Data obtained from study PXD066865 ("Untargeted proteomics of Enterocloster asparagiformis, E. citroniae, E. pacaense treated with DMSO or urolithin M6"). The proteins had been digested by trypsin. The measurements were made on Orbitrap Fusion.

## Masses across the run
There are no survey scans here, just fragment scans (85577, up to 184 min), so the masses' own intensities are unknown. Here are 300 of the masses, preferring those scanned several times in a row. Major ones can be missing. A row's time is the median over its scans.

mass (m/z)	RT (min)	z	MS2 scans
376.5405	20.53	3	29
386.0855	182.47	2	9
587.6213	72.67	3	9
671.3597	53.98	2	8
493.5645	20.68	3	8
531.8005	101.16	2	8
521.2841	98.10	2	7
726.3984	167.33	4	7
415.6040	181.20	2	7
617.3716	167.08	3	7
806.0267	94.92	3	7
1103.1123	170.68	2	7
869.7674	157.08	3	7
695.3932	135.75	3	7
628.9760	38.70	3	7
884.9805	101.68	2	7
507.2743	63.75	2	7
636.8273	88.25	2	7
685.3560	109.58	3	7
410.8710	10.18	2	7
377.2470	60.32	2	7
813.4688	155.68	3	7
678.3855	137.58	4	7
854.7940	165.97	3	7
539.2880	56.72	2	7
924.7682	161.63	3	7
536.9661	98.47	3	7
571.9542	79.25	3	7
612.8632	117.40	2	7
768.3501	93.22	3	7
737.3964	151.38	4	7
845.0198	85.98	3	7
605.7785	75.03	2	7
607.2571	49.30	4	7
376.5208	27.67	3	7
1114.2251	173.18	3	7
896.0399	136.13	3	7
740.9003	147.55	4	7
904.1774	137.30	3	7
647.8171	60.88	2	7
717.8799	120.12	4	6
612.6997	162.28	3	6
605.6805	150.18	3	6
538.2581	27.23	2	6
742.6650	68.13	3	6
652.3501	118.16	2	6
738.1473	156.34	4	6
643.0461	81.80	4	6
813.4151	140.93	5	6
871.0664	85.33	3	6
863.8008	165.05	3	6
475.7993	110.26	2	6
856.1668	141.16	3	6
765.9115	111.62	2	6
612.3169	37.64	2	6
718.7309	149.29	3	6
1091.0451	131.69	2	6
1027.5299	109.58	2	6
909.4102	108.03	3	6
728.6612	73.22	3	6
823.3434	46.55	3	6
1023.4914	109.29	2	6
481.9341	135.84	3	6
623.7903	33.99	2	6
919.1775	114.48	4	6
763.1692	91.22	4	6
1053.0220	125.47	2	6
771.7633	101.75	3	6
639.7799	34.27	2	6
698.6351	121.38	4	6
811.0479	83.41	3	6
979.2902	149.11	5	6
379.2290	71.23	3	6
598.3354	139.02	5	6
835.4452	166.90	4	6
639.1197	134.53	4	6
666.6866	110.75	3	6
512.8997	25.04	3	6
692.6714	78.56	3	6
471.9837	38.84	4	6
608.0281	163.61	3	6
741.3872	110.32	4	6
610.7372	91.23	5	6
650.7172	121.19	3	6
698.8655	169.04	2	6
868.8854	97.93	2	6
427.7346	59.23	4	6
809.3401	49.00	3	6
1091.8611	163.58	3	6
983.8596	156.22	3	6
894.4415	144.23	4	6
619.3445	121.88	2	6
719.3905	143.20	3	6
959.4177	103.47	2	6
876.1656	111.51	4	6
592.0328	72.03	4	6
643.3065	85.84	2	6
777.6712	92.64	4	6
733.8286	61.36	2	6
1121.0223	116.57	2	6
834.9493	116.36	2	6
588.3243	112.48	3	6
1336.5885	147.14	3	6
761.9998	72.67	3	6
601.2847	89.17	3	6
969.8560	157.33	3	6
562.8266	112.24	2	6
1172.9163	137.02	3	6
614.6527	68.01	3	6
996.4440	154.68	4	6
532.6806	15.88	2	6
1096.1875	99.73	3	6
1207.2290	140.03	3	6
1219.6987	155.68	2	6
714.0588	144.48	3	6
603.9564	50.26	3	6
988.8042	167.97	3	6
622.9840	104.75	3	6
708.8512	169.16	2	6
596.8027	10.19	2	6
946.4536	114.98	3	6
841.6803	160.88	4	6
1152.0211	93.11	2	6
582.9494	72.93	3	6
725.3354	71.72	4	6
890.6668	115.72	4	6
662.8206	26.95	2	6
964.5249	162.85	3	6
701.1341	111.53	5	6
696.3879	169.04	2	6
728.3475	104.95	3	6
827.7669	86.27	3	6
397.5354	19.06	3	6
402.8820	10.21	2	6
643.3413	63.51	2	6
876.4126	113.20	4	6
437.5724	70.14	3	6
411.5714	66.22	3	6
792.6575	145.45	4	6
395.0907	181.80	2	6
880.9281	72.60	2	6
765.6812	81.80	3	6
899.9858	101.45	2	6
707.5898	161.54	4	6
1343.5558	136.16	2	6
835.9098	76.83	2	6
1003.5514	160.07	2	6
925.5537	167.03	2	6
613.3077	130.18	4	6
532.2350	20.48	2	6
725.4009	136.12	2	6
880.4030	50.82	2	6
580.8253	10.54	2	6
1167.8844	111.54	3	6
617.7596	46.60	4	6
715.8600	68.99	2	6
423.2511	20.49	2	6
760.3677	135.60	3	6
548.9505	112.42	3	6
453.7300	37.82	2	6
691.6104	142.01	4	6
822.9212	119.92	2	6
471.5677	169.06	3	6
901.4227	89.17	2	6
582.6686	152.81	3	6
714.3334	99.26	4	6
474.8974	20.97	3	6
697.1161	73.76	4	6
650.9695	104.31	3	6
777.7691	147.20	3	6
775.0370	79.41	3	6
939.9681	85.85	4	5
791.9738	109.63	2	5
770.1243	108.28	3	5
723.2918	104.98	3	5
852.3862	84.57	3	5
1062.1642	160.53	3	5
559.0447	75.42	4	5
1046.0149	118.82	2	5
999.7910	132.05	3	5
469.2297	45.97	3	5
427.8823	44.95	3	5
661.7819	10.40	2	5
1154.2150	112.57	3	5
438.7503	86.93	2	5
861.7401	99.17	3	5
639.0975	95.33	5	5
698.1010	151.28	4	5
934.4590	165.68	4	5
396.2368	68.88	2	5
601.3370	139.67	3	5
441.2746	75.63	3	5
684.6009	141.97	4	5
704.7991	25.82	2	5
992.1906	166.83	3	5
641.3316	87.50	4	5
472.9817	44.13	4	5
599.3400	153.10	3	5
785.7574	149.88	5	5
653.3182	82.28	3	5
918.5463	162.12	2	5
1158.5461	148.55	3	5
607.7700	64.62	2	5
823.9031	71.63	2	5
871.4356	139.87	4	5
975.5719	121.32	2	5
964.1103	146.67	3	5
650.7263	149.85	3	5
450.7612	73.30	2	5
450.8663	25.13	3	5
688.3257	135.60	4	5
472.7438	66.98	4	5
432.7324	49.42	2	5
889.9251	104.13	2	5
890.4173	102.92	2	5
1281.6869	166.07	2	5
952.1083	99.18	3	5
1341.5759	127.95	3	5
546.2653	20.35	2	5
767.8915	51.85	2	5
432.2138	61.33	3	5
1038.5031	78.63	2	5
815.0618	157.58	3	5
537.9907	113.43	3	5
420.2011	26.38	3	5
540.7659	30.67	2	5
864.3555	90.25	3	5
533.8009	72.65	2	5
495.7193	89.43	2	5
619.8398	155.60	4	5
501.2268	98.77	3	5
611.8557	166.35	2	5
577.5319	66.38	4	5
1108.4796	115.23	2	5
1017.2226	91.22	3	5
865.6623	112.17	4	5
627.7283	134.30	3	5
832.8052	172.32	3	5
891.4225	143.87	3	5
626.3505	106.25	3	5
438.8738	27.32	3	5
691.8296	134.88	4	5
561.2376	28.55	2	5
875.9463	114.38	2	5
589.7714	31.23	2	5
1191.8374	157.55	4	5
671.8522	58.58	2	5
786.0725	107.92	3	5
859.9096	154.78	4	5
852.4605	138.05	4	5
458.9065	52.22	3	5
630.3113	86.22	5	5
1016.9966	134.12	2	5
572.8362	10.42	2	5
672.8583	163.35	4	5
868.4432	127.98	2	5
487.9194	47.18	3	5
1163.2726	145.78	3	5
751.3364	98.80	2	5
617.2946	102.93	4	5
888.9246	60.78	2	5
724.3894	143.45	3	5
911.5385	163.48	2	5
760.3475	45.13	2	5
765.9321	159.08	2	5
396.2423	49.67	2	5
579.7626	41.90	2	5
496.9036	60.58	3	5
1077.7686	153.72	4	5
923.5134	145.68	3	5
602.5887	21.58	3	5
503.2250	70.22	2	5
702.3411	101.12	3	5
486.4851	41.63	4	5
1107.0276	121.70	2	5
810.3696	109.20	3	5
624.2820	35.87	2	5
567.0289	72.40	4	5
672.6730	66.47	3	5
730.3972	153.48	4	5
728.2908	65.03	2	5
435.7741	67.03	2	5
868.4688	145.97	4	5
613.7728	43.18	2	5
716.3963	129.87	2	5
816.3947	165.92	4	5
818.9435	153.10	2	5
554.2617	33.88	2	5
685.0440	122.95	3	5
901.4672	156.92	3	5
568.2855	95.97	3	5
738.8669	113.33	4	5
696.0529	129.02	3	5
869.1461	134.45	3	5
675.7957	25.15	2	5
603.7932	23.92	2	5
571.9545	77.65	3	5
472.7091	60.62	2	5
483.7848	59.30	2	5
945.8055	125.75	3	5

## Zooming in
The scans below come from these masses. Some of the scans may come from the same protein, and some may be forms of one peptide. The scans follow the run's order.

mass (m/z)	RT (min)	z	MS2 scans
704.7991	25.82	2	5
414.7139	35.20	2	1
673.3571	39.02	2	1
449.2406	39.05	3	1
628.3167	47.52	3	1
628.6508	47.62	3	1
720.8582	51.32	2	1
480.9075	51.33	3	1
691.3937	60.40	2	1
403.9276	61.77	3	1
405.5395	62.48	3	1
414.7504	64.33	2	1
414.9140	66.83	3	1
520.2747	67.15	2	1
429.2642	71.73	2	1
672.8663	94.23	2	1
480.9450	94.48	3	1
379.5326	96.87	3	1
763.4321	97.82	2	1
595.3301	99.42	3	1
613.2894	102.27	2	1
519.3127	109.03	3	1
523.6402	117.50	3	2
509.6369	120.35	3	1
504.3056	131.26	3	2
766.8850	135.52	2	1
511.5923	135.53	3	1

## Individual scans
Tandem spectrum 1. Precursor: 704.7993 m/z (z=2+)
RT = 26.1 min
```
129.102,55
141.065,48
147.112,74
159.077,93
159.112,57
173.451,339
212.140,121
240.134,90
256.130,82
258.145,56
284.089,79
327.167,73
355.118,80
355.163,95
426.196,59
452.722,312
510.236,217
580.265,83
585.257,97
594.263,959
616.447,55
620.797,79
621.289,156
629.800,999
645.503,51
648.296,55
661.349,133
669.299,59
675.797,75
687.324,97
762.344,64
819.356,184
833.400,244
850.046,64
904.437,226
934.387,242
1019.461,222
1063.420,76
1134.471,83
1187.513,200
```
Interpreted peaks: no ion series assigned
Peptide: no confident match

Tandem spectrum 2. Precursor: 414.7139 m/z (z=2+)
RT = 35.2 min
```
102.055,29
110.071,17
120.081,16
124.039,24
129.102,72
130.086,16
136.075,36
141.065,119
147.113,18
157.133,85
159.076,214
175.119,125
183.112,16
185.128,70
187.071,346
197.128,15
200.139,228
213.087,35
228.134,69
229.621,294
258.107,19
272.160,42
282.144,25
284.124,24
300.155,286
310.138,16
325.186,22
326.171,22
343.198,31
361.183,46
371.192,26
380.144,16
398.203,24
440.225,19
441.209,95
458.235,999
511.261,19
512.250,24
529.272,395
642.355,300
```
Interpreted peaks: y1 +R at 175.119; y3 +GE at 361.183; y4 +P at 458.235; y4++ at 229.621; y5 +A at 529.272; y6 +L at 642.355; b2 +GE at 187.071; b3 +L at 300.155; b4 +A at 371.192; y4-H2O at 440.225; y4-NH3 at 441.209; y5-H2O at 511.261; y5-NH3 at 512.250; b3-H2O at 282.144; a2 at 159.076; a3 at 272.160; a4 at 343.198; internal LA-CO at 157.133; internal LA at 185.128; internal PGE at 284.124; immonium E at 102.055
Peptide: GELAPGER
Estimated probability: 0.99
Competing matches: none

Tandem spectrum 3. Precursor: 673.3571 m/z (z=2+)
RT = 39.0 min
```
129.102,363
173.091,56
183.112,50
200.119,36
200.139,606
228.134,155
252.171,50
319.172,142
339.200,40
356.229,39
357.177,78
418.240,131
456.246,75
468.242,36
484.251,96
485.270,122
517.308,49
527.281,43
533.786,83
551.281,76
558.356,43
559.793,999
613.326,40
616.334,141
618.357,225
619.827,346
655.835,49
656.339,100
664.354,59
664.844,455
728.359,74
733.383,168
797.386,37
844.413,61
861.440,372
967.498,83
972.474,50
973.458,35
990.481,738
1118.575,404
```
Interpreted peaks: y3 +SGR at 319.172; y4 +V at 418.240; y5 +V at 517.308; y6 +T at 618.357; y7 +D at 733.383; y8 +Q at 861.440; y9 +E at 990.481; y10 +K at 1118.575; y10++ at 559.793; y11++ +I at 616.334; b2 +NI at 228.134; b3 +K at 356.229; b4 +E at 485.270; b5 +Q at 613.326; b6 +D at 728.359; y8-NH3 at 844.413; y9-H2O at 972.474; y9-NH3 at 973.458; y10-NH3++ at 551.281; b3-NH3 at 339.200; b4-NH3 at 468.242; a2 at 200.139; prec-H2O++ at 664.354; prec-NH3++ at 664.844
Peptide: NIKEQDTVVSGR
Estimated probability: 0.99
Competing matches: none

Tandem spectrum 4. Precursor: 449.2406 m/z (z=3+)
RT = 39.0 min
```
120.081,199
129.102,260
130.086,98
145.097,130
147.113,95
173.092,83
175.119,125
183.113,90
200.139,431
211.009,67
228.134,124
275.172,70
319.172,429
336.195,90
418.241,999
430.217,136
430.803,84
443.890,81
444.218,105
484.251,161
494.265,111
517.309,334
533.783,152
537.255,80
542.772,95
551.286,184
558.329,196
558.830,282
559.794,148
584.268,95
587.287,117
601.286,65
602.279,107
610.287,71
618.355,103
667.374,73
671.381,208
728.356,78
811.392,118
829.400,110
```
The same neutral mass as scan 3, in a different charge state and at about the same time. Recurring here: that scan's b2, b6, y3, y4, y5, y6 and y10++.
Interpreted peaks: y1 +R at 175.119; y3 +SG at 319.172; y4 +V at 418.241; y5 +V at 517.309; y6 +T at 618.355; y10++ at 559.794; b2 +NI at 228.134; b6 at 728.356; b7 +T at 829.400; b7-H2O at 811.392; a2 at 200.139
Peptide: NIKEQDTVVSGR
Estimated probability: 0.99
Competing matches: none

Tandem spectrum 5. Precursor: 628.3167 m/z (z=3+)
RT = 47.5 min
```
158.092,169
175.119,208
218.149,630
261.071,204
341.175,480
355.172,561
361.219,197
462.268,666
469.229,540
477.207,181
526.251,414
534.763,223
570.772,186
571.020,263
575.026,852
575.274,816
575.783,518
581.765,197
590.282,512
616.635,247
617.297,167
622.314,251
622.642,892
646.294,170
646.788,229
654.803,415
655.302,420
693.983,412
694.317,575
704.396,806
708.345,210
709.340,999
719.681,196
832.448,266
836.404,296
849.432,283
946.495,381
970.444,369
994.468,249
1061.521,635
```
Interpreted peaks: y1 +R at 175.119; y3 +VS at 361.219; y4 +T at 462.268; y6 +EI at 704.396; y7 +Q at 832.448; y8 +N at 946.495; y9 +D at 1061.521; y14++ at 849.432; b6 at 709.340; b6++ at 355.172; b8++ +ID at 469.229; b9++ +N at 526.251; b10++ +Q at 590.282; b11++ +E at 654.803; b10-NH3++ at 581.765; b11-NH3++ at 646.294; a2 at 158.092; prec-H2O+++ at 622.314; prec-NH3+++ at 622.642; b11++ isotope at 655.302
Peptide: NATREHIDNQEITVSR
Estimated probability: 0.99
Competing matches: none

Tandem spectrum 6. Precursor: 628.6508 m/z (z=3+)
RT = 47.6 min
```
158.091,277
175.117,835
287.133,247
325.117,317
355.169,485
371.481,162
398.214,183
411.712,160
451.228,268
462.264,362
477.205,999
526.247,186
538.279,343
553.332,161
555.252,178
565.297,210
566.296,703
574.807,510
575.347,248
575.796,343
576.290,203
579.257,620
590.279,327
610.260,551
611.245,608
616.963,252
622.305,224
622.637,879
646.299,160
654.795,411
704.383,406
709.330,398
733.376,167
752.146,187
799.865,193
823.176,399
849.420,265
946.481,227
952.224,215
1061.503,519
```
Interpreted peaks: y1 +R at 175.117; y4 +TVS at 462.264; y5 +I at 575.347; y6 +E at 704.383; y8 +NQ at 946.481; y9 +D at 1061.503; y14++ at 849.420; b3 +NAT at 287.133; b6 +REH at 709.330; b6++ at 355.169; b7++ +I at 411.712; b9++ +DN at 526.247; b10++ +Q at 590.279; b11++ +E at 654.795; b5-NH3 at 555.252; a2 at 158.091; prec-H2O+++ at 622.305; prec-NH3+++ at 622.637
Peptide: NATREHIDNQEITVSR picked at isotope +1
Estimated probability: 0.99
Competing matches: none

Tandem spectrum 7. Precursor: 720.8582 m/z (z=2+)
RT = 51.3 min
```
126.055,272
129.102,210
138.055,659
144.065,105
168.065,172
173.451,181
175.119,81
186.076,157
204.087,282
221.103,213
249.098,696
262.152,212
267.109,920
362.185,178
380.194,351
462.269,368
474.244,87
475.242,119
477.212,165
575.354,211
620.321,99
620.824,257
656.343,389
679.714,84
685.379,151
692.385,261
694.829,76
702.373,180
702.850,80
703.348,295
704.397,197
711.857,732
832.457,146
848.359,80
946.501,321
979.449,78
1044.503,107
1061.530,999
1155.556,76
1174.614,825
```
Relative to scan 5, this peptide measures about 442.23 Da lighter. Shared peaks include scan 5's y1, y4, y6, y7, y8 and y9. Shifted by that mass: that scan's b6 to 267.109 (b2 here).
Interpreted peaks: y1 +R at 175.119; y2 +S at 262.152; y4 +TV at 462.269; y5 +I at 575.354; y6 +E at 704.397; y7 +Q at 832.457; y8 +N at 946.501; y9 +D at 1061.530; y10 +I at 1174.614; y11++ +H at 656.343; b2 +EH at 267.109; b3 +I at 380.194; b8 at 979.449; y9-NH3 at 1044.503; b2-H2O at 249.098; b3-H2O at 362.185; b4-H2O at 477.212; b7-H2O at 848.359; prec-H2O++ at 711.857
Peptide: EHIDNQEITVSR
Estimated probability: 0.99
Competing matches: none

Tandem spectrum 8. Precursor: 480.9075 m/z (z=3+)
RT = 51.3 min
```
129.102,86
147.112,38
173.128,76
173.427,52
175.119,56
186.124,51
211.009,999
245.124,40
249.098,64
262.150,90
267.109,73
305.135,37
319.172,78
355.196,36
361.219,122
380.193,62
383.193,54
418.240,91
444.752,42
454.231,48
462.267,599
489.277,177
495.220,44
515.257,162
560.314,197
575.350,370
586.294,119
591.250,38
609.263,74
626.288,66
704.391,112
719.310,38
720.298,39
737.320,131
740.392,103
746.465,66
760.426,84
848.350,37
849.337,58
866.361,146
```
Same neutral mass as scan 7, at another charge and at about the same time. Recurring here: scan 7's b2, b3, y1, y2, y4, y5 and y6.
Interpreted peaks: y1 +R at 175.119; y2 +S at 262.150; y3 +V at 361.219; y4 +T at 462.267; y5 +I at 575.350; y6 +E at 704.391; b2 +EH at 267.109; b3 +I at 380.193; b4 +D at 495.220; b5 +N at 609.263; b5++ at 305.135; b6 +Q at 737.320; b7 +E at 866.361; y2-NH3 at 245.124; b2-H2O at 249.098; b5-H2O at 591.250; b6-H2O at 719.310; b6-NH3 at 720.298; b7-H2O at 848.350; b7-NH3 at 849.337
Peptide: EHIDNQEITVSR
Estimated probability: 0.99
Competing matches: none

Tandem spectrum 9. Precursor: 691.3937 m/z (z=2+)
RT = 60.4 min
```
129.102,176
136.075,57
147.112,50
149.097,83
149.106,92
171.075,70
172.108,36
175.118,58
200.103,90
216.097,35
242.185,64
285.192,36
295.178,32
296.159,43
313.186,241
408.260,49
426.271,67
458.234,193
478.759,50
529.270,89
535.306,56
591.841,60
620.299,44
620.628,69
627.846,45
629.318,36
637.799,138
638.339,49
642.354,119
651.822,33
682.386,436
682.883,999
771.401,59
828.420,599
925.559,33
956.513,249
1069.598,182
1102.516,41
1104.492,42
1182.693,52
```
Against scan 2, the neutral mass is about 553.36 Da heavier. The peaks in common include scan 2's y1, y4, y5 and y6.
Interpreted peaks: y1 +R at 175.118; y4 +PGE at 458.234; y5 +A at 529.270; y6 +L at 642.354; y7 +E at 771.401; y8 +G at 828.420; y9 +K at 956.513; y9++ at 478.759; y10 +L at 1069.598; y10++ at 535.306; y11 +I at 1182.693; y11++ at 591.841; b2 +QA at 200.103; b3 +I at 313.186; b4 +L at 426.271; b3-H2O at 295.178; b3-NH3 at 296.159; b4-H2O at 408.260; a2 at 172.108; a3 at 285.192; prec-H2O++ at 682.386; prec-NH3++ at 682.883; internal LK at 242.185
Peptide: QAILKGELAPGER
Estimated probability: 0.99
Competing matches: none

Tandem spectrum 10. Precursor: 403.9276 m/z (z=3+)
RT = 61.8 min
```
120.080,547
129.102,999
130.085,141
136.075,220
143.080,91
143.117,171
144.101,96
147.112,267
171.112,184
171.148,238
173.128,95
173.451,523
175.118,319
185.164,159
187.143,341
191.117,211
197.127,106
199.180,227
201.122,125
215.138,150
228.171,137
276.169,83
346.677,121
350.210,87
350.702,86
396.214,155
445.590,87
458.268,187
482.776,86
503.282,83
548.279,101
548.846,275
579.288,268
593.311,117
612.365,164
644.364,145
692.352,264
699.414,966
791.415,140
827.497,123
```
Interpreted peaks: y1 +R at 175.118; y6 at 699.414; y6++ at 350.210; y7 +K at 827.497; y10++ +GIV at 548.846; b2 +LG at 171.112; a2 at 143.117
Peptide: LGIVKPVTQVR
Estimated probability: 0.85
Competing matches: none

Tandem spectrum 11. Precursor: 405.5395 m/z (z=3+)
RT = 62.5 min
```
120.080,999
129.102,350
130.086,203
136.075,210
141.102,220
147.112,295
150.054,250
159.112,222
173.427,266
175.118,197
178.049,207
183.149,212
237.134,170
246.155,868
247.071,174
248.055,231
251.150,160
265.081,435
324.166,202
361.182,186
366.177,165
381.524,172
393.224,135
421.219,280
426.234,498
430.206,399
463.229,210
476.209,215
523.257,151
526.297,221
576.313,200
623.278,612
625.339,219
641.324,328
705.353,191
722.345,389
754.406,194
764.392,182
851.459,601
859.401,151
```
Interpreted peaks: y1 +R at 175.118; y2 +A at 246.155; y3 +D at 361.182; y4 +D at 476.209; y5 +F at 623.278; y6 +V at 722.345; y7 +H at 859.401; y7++ at 430.206; y9++ +SV at 523.257; y10+++ +P at 381.524; a2 at 141.102; internal SVH at 324.166; internal PSVH at 421.219; immonium F at 120.080
Peptide: APSVHVFDDAR picked at isotope +1
Estimated probability: 0.99
Competing matches: none

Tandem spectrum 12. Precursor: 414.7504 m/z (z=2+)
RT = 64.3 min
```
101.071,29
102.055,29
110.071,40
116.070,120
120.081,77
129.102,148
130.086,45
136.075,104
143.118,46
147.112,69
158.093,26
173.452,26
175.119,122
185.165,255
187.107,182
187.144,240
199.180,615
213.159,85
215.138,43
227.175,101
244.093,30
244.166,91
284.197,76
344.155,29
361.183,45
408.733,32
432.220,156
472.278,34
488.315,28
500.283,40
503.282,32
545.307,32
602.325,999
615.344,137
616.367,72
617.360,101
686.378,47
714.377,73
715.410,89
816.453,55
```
Interpreted peaks: y1 +R at 175.119; y3 +GE at 361.183; y4 +A at 432.220; y5 +I at 545.307; y6 +G at 602.325; y7 +I at 715.410; b2 +LI at 227.175; b3 +G at 284.197; y1-NH3 at 158.093; y3-NH3 at 344.155; a2 at 199.180; immonium E at 102.055
Peptide: LIGIAGER
Estimated probability: 0.99
Competing matches: none

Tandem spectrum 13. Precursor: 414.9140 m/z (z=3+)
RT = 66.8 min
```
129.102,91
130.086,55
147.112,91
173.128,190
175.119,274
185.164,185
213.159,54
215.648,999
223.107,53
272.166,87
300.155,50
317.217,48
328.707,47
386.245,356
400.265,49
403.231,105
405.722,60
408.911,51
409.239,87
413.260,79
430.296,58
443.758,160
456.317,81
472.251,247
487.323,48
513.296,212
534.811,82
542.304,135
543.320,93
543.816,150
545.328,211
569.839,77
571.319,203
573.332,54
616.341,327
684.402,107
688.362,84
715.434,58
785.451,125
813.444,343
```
Interpreted peaks: y1 +R at 175.119; y3++ +VR at 215.648; y6++ +VLE at 386.245; y7++ +D at 443.758; b4 at 472.251; b5 +V at 571.319; b6 +L at 684.402; b7 +E at 813.444; b9++ +VR at 534.811; y3-NH3 at 413.260; y4-NH3 at 542.304; y8-NH3++ at 513.296; y9-NH3++ at 569.839; a2 at 173.128; a5 at 543.320; a7 at 785.451; prec-H2O+++ at 408.911; prec-NH3+++ at 409.239; internal VL-CO at 185.164; internal VL at 213.159
Peptide: SLRDVLEVRR
Estimated probability: 0.99
Competing matches: none

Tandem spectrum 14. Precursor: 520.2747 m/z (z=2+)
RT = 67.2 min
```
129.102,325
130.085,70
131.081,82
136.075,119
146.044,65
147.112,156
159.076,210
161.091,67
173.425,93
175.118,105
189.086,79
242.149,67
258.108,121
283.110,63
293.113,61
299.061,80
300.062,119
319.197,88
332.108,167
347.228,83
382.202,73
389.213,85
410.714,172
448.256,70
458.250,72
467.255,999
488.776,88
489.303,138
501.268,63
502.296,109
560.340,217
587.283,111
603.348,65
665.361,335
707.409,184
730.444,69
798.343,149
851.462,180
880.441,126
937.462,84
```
Interpreted peaks: y1 +R at 175.118; y3 +VD at 389.213; y4 +L at 502.296; y5 +Y at 665.361; y7 +SV at 851.462; b2 +ST at 189.086; b3-H2O at 258.108; a2 at 161.091; immonium Y at 136.075
Peptide: STSVYLVDR
Estimated probability: 0.99
Competing matches: none

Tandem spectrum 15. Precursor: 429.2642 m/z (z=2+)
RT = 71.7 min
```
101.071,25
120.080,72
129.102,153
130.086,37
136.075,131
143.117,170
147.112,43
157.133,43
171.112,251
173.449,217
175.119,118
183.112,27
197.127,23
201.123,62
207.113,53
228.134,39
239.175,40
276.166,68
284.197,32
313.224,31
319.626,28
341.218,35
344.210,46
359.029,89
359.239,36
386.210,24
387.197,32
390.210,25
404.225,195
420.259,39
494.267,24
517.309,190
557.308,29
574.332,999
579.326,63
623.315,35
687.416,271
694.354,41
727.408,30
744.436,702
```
Interpreted peaks: y1 +R at 175.119; y2 +T at 276.166; y3 +Q at 404.225; y4 +L at 517.309; y5 +G at 574.332; y6 +L at 687.416; y6++ at 344.210; y7 +G at 744.436; b2 +LG at 171.112; b3 +L at 284.197; b4 +G at 341.218; y3-H2O at 386.210; y3-NH3 at 387.197; y5-NH3 at 557.308; y7-NH3 at 727.408; a2 at 143.117; a4 at 313.224; prec-H2O++ at 420.259; internal GLG at 228.134; immonium Q at 101.071
Peptide: LGLGLQTR
Estimated probability: 0.99
Competing matches: none

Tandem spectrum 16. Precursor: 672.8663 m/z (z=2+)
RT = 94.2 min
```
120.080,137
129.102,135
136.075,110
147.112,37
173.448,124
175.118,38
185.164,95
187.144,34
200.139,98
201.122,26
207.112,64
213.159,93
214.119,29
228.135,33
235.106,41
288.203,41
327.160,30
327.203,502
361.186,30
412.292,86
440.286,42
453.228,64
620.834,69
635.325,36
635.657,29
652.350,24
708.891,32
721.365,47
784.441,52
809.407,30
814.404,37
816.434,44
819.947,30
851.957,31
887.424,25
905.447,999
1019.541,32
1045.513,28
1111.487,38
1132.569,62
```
Interpreted peaks: y1 +R at 175.118; y7 at 721.365; y7++ at 361.186; y9 +PS at 905.447; y9++ at 453.228; y11 +NI at 1132.569; b2 +IV at 213.159; b3 +N at 327.203; b4 +I at 440.286; y9-H2O at 887.424; a2 at 185.164; a4 at 412.292; internal NI-CO at 200.139; internal VN at 214.119; internal NI at 228.135; immonium F at 120.080
Peptide: IVNIPSPSGFTGR
Estimated probability: 0.75
Competing matches: none

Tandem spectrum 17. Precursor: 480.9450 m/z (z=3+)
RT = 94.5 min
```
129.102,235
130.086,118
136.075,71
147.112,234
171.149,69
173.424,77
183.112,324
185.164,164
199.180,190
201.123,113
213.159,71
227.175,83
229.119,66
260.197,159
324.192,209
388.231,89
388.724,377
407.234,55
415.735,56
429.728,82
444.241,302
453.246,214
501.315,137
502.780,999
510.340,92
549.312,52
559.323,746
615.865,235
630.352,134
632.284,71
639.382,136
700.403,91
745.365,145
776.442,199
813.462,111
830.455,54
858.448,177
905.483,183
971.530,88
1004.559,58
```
Interpreted peaks: y1 +K at 147.112; y2 +L at 260.197; y4 +HI at 510.340; y5 +E at 639.382; y6 +H at 776.442; y6++ at 388.724; y7 +E at 905.483; y7++ at 453.246; y8 +V at 1004.559; y8++ at 502.780; y9++ +L at 559.323; y10++ +L at 615.865; b3 +[-17.0265]-QVL at 324.192; y1-H2O at 129.102; y1-NH3 at 130.086; y7-H2O++ at 444.241; a2 at 183.112; internal VL-CO at 185.164; internal LL-CO at 199.180; internal VE-CO at 201.123; internal VL at 213.159; internal LL at 227.175; internal VE at 229.119
Peptide: [-17.0265]-QVLLVEHEHILK
Estimated probability: 0.99
Competing matches: none

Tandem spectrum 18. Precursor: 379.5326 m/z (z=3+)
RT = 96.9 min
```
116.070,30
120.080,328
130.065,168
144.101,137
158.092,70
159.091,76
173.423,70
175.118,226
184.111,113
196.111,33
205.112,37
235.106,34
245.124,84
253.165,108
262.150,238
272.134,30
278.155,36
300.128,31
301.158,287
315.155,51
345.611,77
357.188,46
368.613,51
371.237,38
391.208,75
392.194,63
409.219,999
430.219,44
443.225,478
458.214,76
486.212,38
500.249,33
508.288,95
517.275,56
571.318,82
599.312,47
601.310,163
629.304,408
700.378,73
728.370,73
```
Interpreted peaks: no ion series assigned
Peptide: unidentified

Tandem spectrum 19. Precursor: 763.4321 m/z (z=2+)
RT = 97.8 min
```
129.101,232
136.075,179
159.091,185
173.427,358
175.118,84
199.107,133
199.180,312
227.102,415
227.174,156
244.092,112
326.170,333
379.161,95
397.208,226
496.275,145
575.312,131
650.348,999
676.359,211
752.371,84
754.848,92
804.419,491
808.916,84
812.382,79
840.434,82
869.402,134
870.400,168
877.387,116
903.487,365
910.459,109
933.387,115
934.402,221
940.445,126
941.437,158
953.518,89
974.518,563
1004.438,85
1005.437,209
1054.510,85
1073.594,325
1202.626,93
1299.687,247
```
Interpreted peaks: y1 +R at 175.118; y5 at 575.312; y6 +T at 676.359; y7 +Q at 804.419; y8 +V at 903.487; y9 +A at 974.518; y10 +V at 1073.594; y11 +E at 1202.626; y12 +P at 1299.687; y12++ at 650.348; b2 +IL at 227.174; a2 at 199.180; internal PE-CO at 199.107; internal PE at 227.102; internal PEV at 326.170; internal PEVA at 397.208; internal PEVAV at 496.275
Peptide: ILPEVAVQTSALER
Estimated probability: 0.99
Competing matches: none

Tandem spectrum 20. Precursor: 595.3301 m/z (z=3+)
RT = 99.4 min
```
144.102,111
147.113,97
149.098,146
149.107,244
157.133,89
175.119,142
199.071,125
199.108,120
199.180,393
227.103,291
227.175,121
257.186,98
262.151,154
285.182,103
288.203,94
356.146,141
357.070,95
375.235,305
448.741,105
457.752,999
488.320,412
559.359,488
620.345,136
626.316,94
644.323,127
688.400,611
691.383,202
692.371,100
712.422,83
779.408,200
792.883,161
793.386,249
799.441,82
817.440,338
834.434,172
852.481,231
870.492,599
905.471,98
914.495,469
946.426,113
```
Interpreted peaks: y1 +R at 175.119; y2 +S at 262.151; y3 +L at 375.235; y4 +L at 488.320; y5 +A at 559.359; y6 +E at 688.400; y7 +E at 817.440; y8 +P at 914.495; y8++ at 457.752; y14++ at 779.408; b2 +LL at 227.175; b6 at 712.422; b8 +GT at 870.492; y8-H2O++ at 448.741; b8-H2O at 852.481; a2 at 199.180; internal TP at 199.108; internal PE at 227.103; internal PEE at 356.146
Peptide: LLDKIEGTPEEALLSR
Estimated probability: 0.99
Competing matches: none

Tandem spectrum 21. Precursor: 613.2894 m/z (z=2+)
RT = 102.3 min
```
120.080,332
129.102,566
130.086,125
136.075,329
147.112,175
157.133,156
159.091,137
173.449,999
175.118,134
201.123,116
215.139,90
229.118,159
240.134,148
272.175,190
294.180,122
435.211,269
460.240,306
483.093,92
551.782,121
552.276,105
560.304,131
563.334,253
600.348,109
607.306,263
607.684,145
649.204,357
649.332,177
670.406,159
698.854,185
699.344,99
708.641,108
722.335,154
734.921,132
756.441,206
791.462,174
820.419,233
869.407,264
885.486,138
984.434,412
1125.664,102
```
Interpreted peaks: y1 +K at 147.112; y4 +PES at 460.240; y5 +F at 607.306; y6 +D at 722.335; y7 +F at 869.407; y7++ at 435.211; y8 +D at 984.434; y1-H2O at 129.102; y1-NH3 at 130.086; immonium F at 120.080
Peptide: GAIDFDFPESK
Estimated probability: 0.99
Competing matches: none

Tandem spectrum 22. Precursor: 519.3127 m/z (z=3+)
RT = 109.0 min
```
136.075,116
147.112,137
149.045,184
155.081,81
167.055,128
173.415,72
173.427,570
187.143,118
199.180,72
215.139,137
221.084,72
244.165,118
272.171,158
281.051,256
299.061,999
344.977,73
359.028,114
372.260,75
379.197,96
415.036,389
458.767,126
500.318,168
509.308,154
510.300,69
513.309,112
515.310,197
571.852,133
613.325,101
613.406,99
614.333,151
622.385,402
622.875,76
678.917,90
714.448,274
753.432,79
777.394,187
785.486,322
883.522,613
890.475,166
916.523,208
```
Interpreted peaks: y1 +K at 147.112; y2 +P at 244.165; y3 +K at 372.260; y4 +Q at 500.318; y5 +L at 613.406; y6 +T at 714.448; y7 +A at 785.486; y8 +M at 916.523; y8++ at 458.767; y9++ +L at 515.310; y10++ +L at 571.852; y12++ +LT at 678.917; b5-H2O at 509.308; b7-H2O at 753.432; prec-H2O+++ at 513.309
Peptide: QALTLLMATLQKPK
Estimated probability: 0.99
Competing matches: none

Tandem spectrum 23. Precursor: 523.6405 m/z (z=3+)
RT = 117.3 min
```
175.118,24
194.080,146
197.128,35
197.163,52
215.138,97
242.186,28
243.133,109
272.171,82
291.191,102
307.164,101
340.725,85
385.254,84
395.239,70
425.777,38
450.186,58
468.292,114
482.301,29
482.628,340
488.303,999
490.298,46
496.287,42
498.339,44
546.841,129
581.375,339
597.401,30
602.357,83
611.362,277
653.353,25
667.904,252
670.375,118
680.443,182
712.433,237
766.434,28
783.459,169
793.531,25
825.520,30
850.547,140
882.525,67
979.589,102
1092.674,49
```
Interpreted peaks: no ion series assigned
Peptide: unknown

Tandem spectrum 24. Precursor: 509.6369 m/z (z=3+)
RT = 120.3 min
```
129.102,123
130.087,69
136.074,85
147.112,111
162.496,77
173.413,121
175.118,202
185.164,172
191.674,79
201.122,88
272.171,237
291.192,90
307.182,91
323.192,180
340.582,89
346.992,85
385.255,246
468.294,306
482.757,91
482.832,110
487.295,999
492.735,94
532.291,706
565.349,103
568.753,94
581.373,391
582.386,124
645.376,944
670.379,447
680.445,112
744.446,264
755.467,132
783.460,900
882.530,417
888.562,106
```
Interpreted peaks: y1 +R at 175.118; y2 +P at 272.171; y3 +I at 385.255; y4 +M[+15.9949] at 532.291; y5 +L at 645.376; y5++ at 323.192; y6 +V at 744.446; b5++ at 307.182; b6 +G at 670.379; b7 +L at 783.460; b8 +V at 882.530; y4-CH4SO at 468.294; y5-CH4SO at 581.373; y5-CH4SO++ at 291.192; y6-CH4SO at 680.445; a7 at 755.467
Peptide: KLELEGLVLM[+15.9949]IPR
Estimated probability: 0.99
Competing matches: none

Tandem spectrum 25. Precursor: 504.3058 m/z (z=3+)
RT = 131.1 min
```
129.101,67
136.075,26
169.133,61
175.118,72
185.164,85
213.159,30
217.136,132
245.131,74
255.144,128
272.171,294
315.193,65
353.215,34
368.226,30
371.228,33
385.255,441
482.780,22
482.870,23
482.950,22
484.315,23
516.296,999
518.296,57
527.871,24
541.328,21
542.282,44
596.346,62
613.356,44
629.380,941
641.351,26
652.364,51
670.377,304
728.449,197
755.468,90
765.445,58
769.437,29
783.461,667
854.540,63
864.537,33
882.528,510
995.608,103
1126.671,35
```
Against scan 24, the neutral mass is about 15.99 Da lighter. Shared peaks include scan 24's b6, b7, b8, y1, y2 and y3. Shifted by that mass, divided by the ion's charge: that scan's y4 to 516.296, y5 to 629.380, y5++ to 315.193, y6 to 728.449.
Interpreted peaks: y1 +R at 175.118; y2 +P at 272.171; y3 +I at 385.255; y4 +M at 516.296; y5 +L at 629.380; y5++ at 315.193; y6 +V at 728.449; b3 +KLE at 371.228; b4 +L at 484.315; b5 +E at 613.356; b6 +G at 670.377; b7 +L at 783.461; b8 +V at 882.528; b9 +L at 995.608; y2-NH3 at 255.144; y3-NH3 at 368.226; b3-H2O at 353.215; b6-H2O at 652.364; b7-H2O at 765.445; a7 at 755.468; internal LV-CO at 185.164; internal LV at 213.159; internal LM-CO at 217.136; internal LM at 245.131
Peptide: KLELEGLVLMIPR
Estimated probability: 0.99
Competing matches: none

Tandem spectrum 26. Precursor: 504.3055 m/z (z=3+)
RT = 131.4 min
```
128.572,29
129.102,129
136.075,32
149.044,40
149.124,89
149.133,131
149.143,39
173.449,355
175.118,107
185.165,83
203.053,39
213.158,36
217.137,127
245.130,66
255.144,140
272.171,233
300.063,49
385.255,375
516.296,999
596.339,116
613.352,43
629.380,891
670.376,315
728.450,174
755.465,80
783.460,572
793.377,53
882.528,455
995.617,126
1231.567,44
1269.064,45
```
The same precursor as scan 25 and at about the same time. Shared peaks include that scan's b8, b9, y1, y2, y3, y4, y5 and y6.
Interpreted peaks: y1 +R at 175.118; y2 +P at 272.171; y3 +I at 385.255; y4 +M at 516.296; y5 +L at 629.380; y6 +V at 728.450; b5 at 613.352; b6 +G at 670.376; b7 +L at 783.460; b8 +V at 882.528; b9 +L at 995.617; y2-NH3 at 255.144; a7 at 755.465; internal LV-CO at 185.165; internal LV at 213.158; internal LM-CO at 217.137; internal LM at 245.130
Peptide: KLELEGLVLMIPR
Estimated probability: 0.99
Competing matches: none

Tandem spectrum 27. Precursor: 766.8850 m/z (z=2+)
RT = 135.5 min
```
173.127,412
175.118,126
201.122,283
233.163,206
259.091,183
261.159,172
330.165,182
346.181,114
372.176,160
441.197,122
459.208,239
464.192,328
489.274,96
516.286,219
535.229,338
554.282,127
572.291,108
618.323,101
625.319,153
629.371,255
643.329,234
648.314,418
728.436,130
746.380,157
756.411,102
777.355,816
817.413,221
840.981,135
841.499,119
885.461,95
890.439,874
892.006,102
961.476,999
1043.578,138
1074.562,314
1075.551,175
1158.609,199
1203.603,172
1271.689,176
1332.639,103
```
Interpreted peaks: y1 +R at 175.118; y3 +C[+58.0055]Q at 464.192; y4 +A at 535.229; y5 +L at 648.314; y6 +E at 777.355; y7 +I at 890.439; y8 +A at 961.476; y9 +L at 1074.562; y10 +E at 1203.603; y11 +E at 1332.639; b2 +SL at 201.122; b3 +E at 330.165; b4 +E at 459.208; b5 +L at 572.291; b6 +A at 643.329; b7 +I at 756.411; b8 +E at 885.461; b4-H2O at 441.197; b5-H2O at 554.282; b6-H2O at 625.319; a2 at 173.127; internal EE at 259.091; internal LEE at 372.176
Peptide: SLEELAIELAC[+58.0055]QR
Estimated probability: 0.90
Competing matches: none
Apparently also in the isolation window: IFLDSDLVIGIGNR, charge 2, m/z 766.43; its peaks: b2 at 261.159; y3 at 346.181; b4 at 489.274; y5 at 516.286; y6 at 629.371; y7 at 728.436; y10 at 1043.578; y11 at 1158.609; y12 at 1271.689

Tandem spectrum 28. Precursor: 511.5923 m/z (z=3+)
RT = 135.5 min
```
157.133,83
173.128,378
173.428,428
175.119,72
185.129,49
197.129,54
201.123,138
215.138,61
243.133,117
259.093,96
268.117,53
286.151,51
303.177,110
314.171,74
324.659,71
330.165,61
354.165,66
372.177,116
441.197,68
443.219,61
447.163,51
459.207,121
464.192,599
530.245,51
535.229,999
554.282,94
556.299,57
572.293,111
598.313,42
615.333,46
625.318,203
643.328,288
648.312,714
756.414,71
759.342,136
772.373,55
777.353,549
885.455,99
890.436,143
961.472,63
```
The same neutral mass as scan 27, at another charge and at about the same time. Shared peaks include that scan's b8, y1, y3, y4, y5, y6, y7 and y8.
Interpreted peaks: y1 +R at 175.119; y2 +Q at 303.177; y3 +C[+58.0055] at 464.192; y4 +A at 535.229; y4++ at 268.117; y5 +L at 648.312; y5++ at 324.659; y6 +E at 777.353; y7 +I at 890.436; y8 +A at 961.472; b2 +SL at 201.123; b3 +E at 330.165; b4 +E at 459.207; b5 +L at 572.293; b6 +A at 643.328; b7 +I at 756.414; b8 +E at 885.455; y2-NH3 at 286.151; y3-NH3 at 447.163; y6-H2O at 759.342; b4-H2O at 441.197; b5-H2O at 554.282; b6-H2O at 625.318; a2 at 173.128; a6 at 615.333; internal LA-CO at 157.133; internal LA at 185.129; internal LE-CO at 215.138; internal LE at 243.133; internal EE at 259.093; internal ELA at 314.171; internal LEE-H2O at 354.165; internal LEE at 372.177
Peptide: SLEELAIELAC[+58.0055]QR
Estimated probability: 0.90
Competing matches: none

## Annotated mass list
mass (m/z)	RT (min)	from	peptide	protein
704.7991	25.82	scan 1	no label	-
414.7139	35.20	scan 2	GELAPGER	GntR family transcriptional regulator (A0ABV1D728)
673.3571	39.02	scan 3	NIKEQDTVVSGR	GntR family transcriptional regulator (A0ABV1D728)
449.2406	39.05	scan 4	NIKEQDTVVSGR	GntR family transcriptional regulator (A0ABV1D728)
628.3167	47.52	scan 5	NATREHIDNQEITVSR	GntR family transcriptional regulator (A0ABV1D728)
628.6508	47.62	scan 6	NATREHIDNQEITVSR picked at isotope +1	GntR family transcriptional regulator (A0ABV1D728)
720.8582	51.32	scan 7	EHIDNQEITVSR	GntR family transcriptional regulator (A0ABV1D728)
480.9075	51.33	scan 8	EHIDNQEITVSR	GntR family transcriptional regulator (A0ABV1D728)
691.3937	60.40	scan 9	QAILKGELAPGER	GntR family transcriptional regulator (A0ABV1D728)
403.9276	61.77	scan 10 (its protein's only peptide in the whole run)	LGIVKPVTQVR	DUF6449 domain-containing protein (A0ABV1DF04) (rests on one peptide)
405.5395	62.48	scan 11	APSVHVFDDAR picked at isotope +1	M42 glutamyl aminopeptidase (C0CTX1)
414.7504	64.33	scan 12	LIGIAGER	M42 glutamyl aminopeptidase (C0CTX1)
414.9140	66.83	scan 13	SLRDVLEVRR	GntR family transcriptional regulator (A0ABV1D728)
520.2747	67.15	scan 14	STSVYLVDR	rnr
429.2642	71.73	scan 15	LGLGLQTR	ATP-binding cassette domain-containing protein (A0ABV1DG85)
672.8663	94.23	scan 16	IVNIPSPSGFTGR (uncertain)	M42 glutamyl aminopeptidase (C0CTX1), if the peptide is right
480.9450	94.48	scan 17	[-17.0265]-QVLLVEHEHILK	GntR family transcriptional regulator (A0ABV1D728)
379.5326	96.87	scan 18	no label	-
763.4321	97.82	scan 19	ILPEVAVQTSALER	rnr
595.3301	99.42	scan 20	LLDKIEGTPEEALLSR	rnr
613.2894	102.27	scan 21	GAIDFDFPESK	rnr
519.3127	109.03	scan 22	QALTLLMATLQKPK	ATP-binding cassette domain-containing protein (A0ABV1DG85)
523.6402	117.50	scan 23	no label	-
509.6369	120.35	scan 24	KLELEGLVLM[+15.9949]IPR	GntR family transcriptional regulator (A0ABV1D728)
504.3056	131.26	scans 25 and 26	KLELEGLVLMIPR	GntR family transcriptional regulator (A0ABV1D728)
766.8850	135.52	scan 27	SLEELAIELAC[+58.0055]QR	GntR family transcriptional regulator (A0ABV1D728)
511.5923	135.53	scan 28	SLEELAIELAC[+58.0055]QR	GntR family transcriptional regulator (A0ABV1D728)

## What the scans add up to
- Scans 2, 3, 4, 5, 6, 7, 8, 9, 13, 17, 24, 25, 26, 27 and 28: 9 peptides of GntR family transcriptional regulator (WMQ36_14585, A0ABV1D728, Enterocloster hominis). These scans cover residues 25-37, 60-72, 84-106, 180-191 and 203-230 of its 233 residues.
- Scans 11 and 12: 2 peptides of M42 glutamyl aminopeptidase (CLOSTASPAR_00420, C0CTX1, [Clostridium] asparagiforme). These scans cover residues 118-128 and 270-277 of its 339 residues. Scan 16 may belong here too.
- Scans 14, 19, 20 and 21: 4 peptides of Ribonuclease R (rnr, A0ABV2FST6, Enterocloster citroniae). These scans cover residues 343-351, 449-459, 547-562 and 626-639 of its 748 residues.
- Scans 15 and 22: 2 peptides of ATP-binding cassette domain-containing protein (WMQ36_30770, A0ABV1DG85, Enterocloster hominis). These scans cover residues 134-141 and 155-168 of its 187 residues.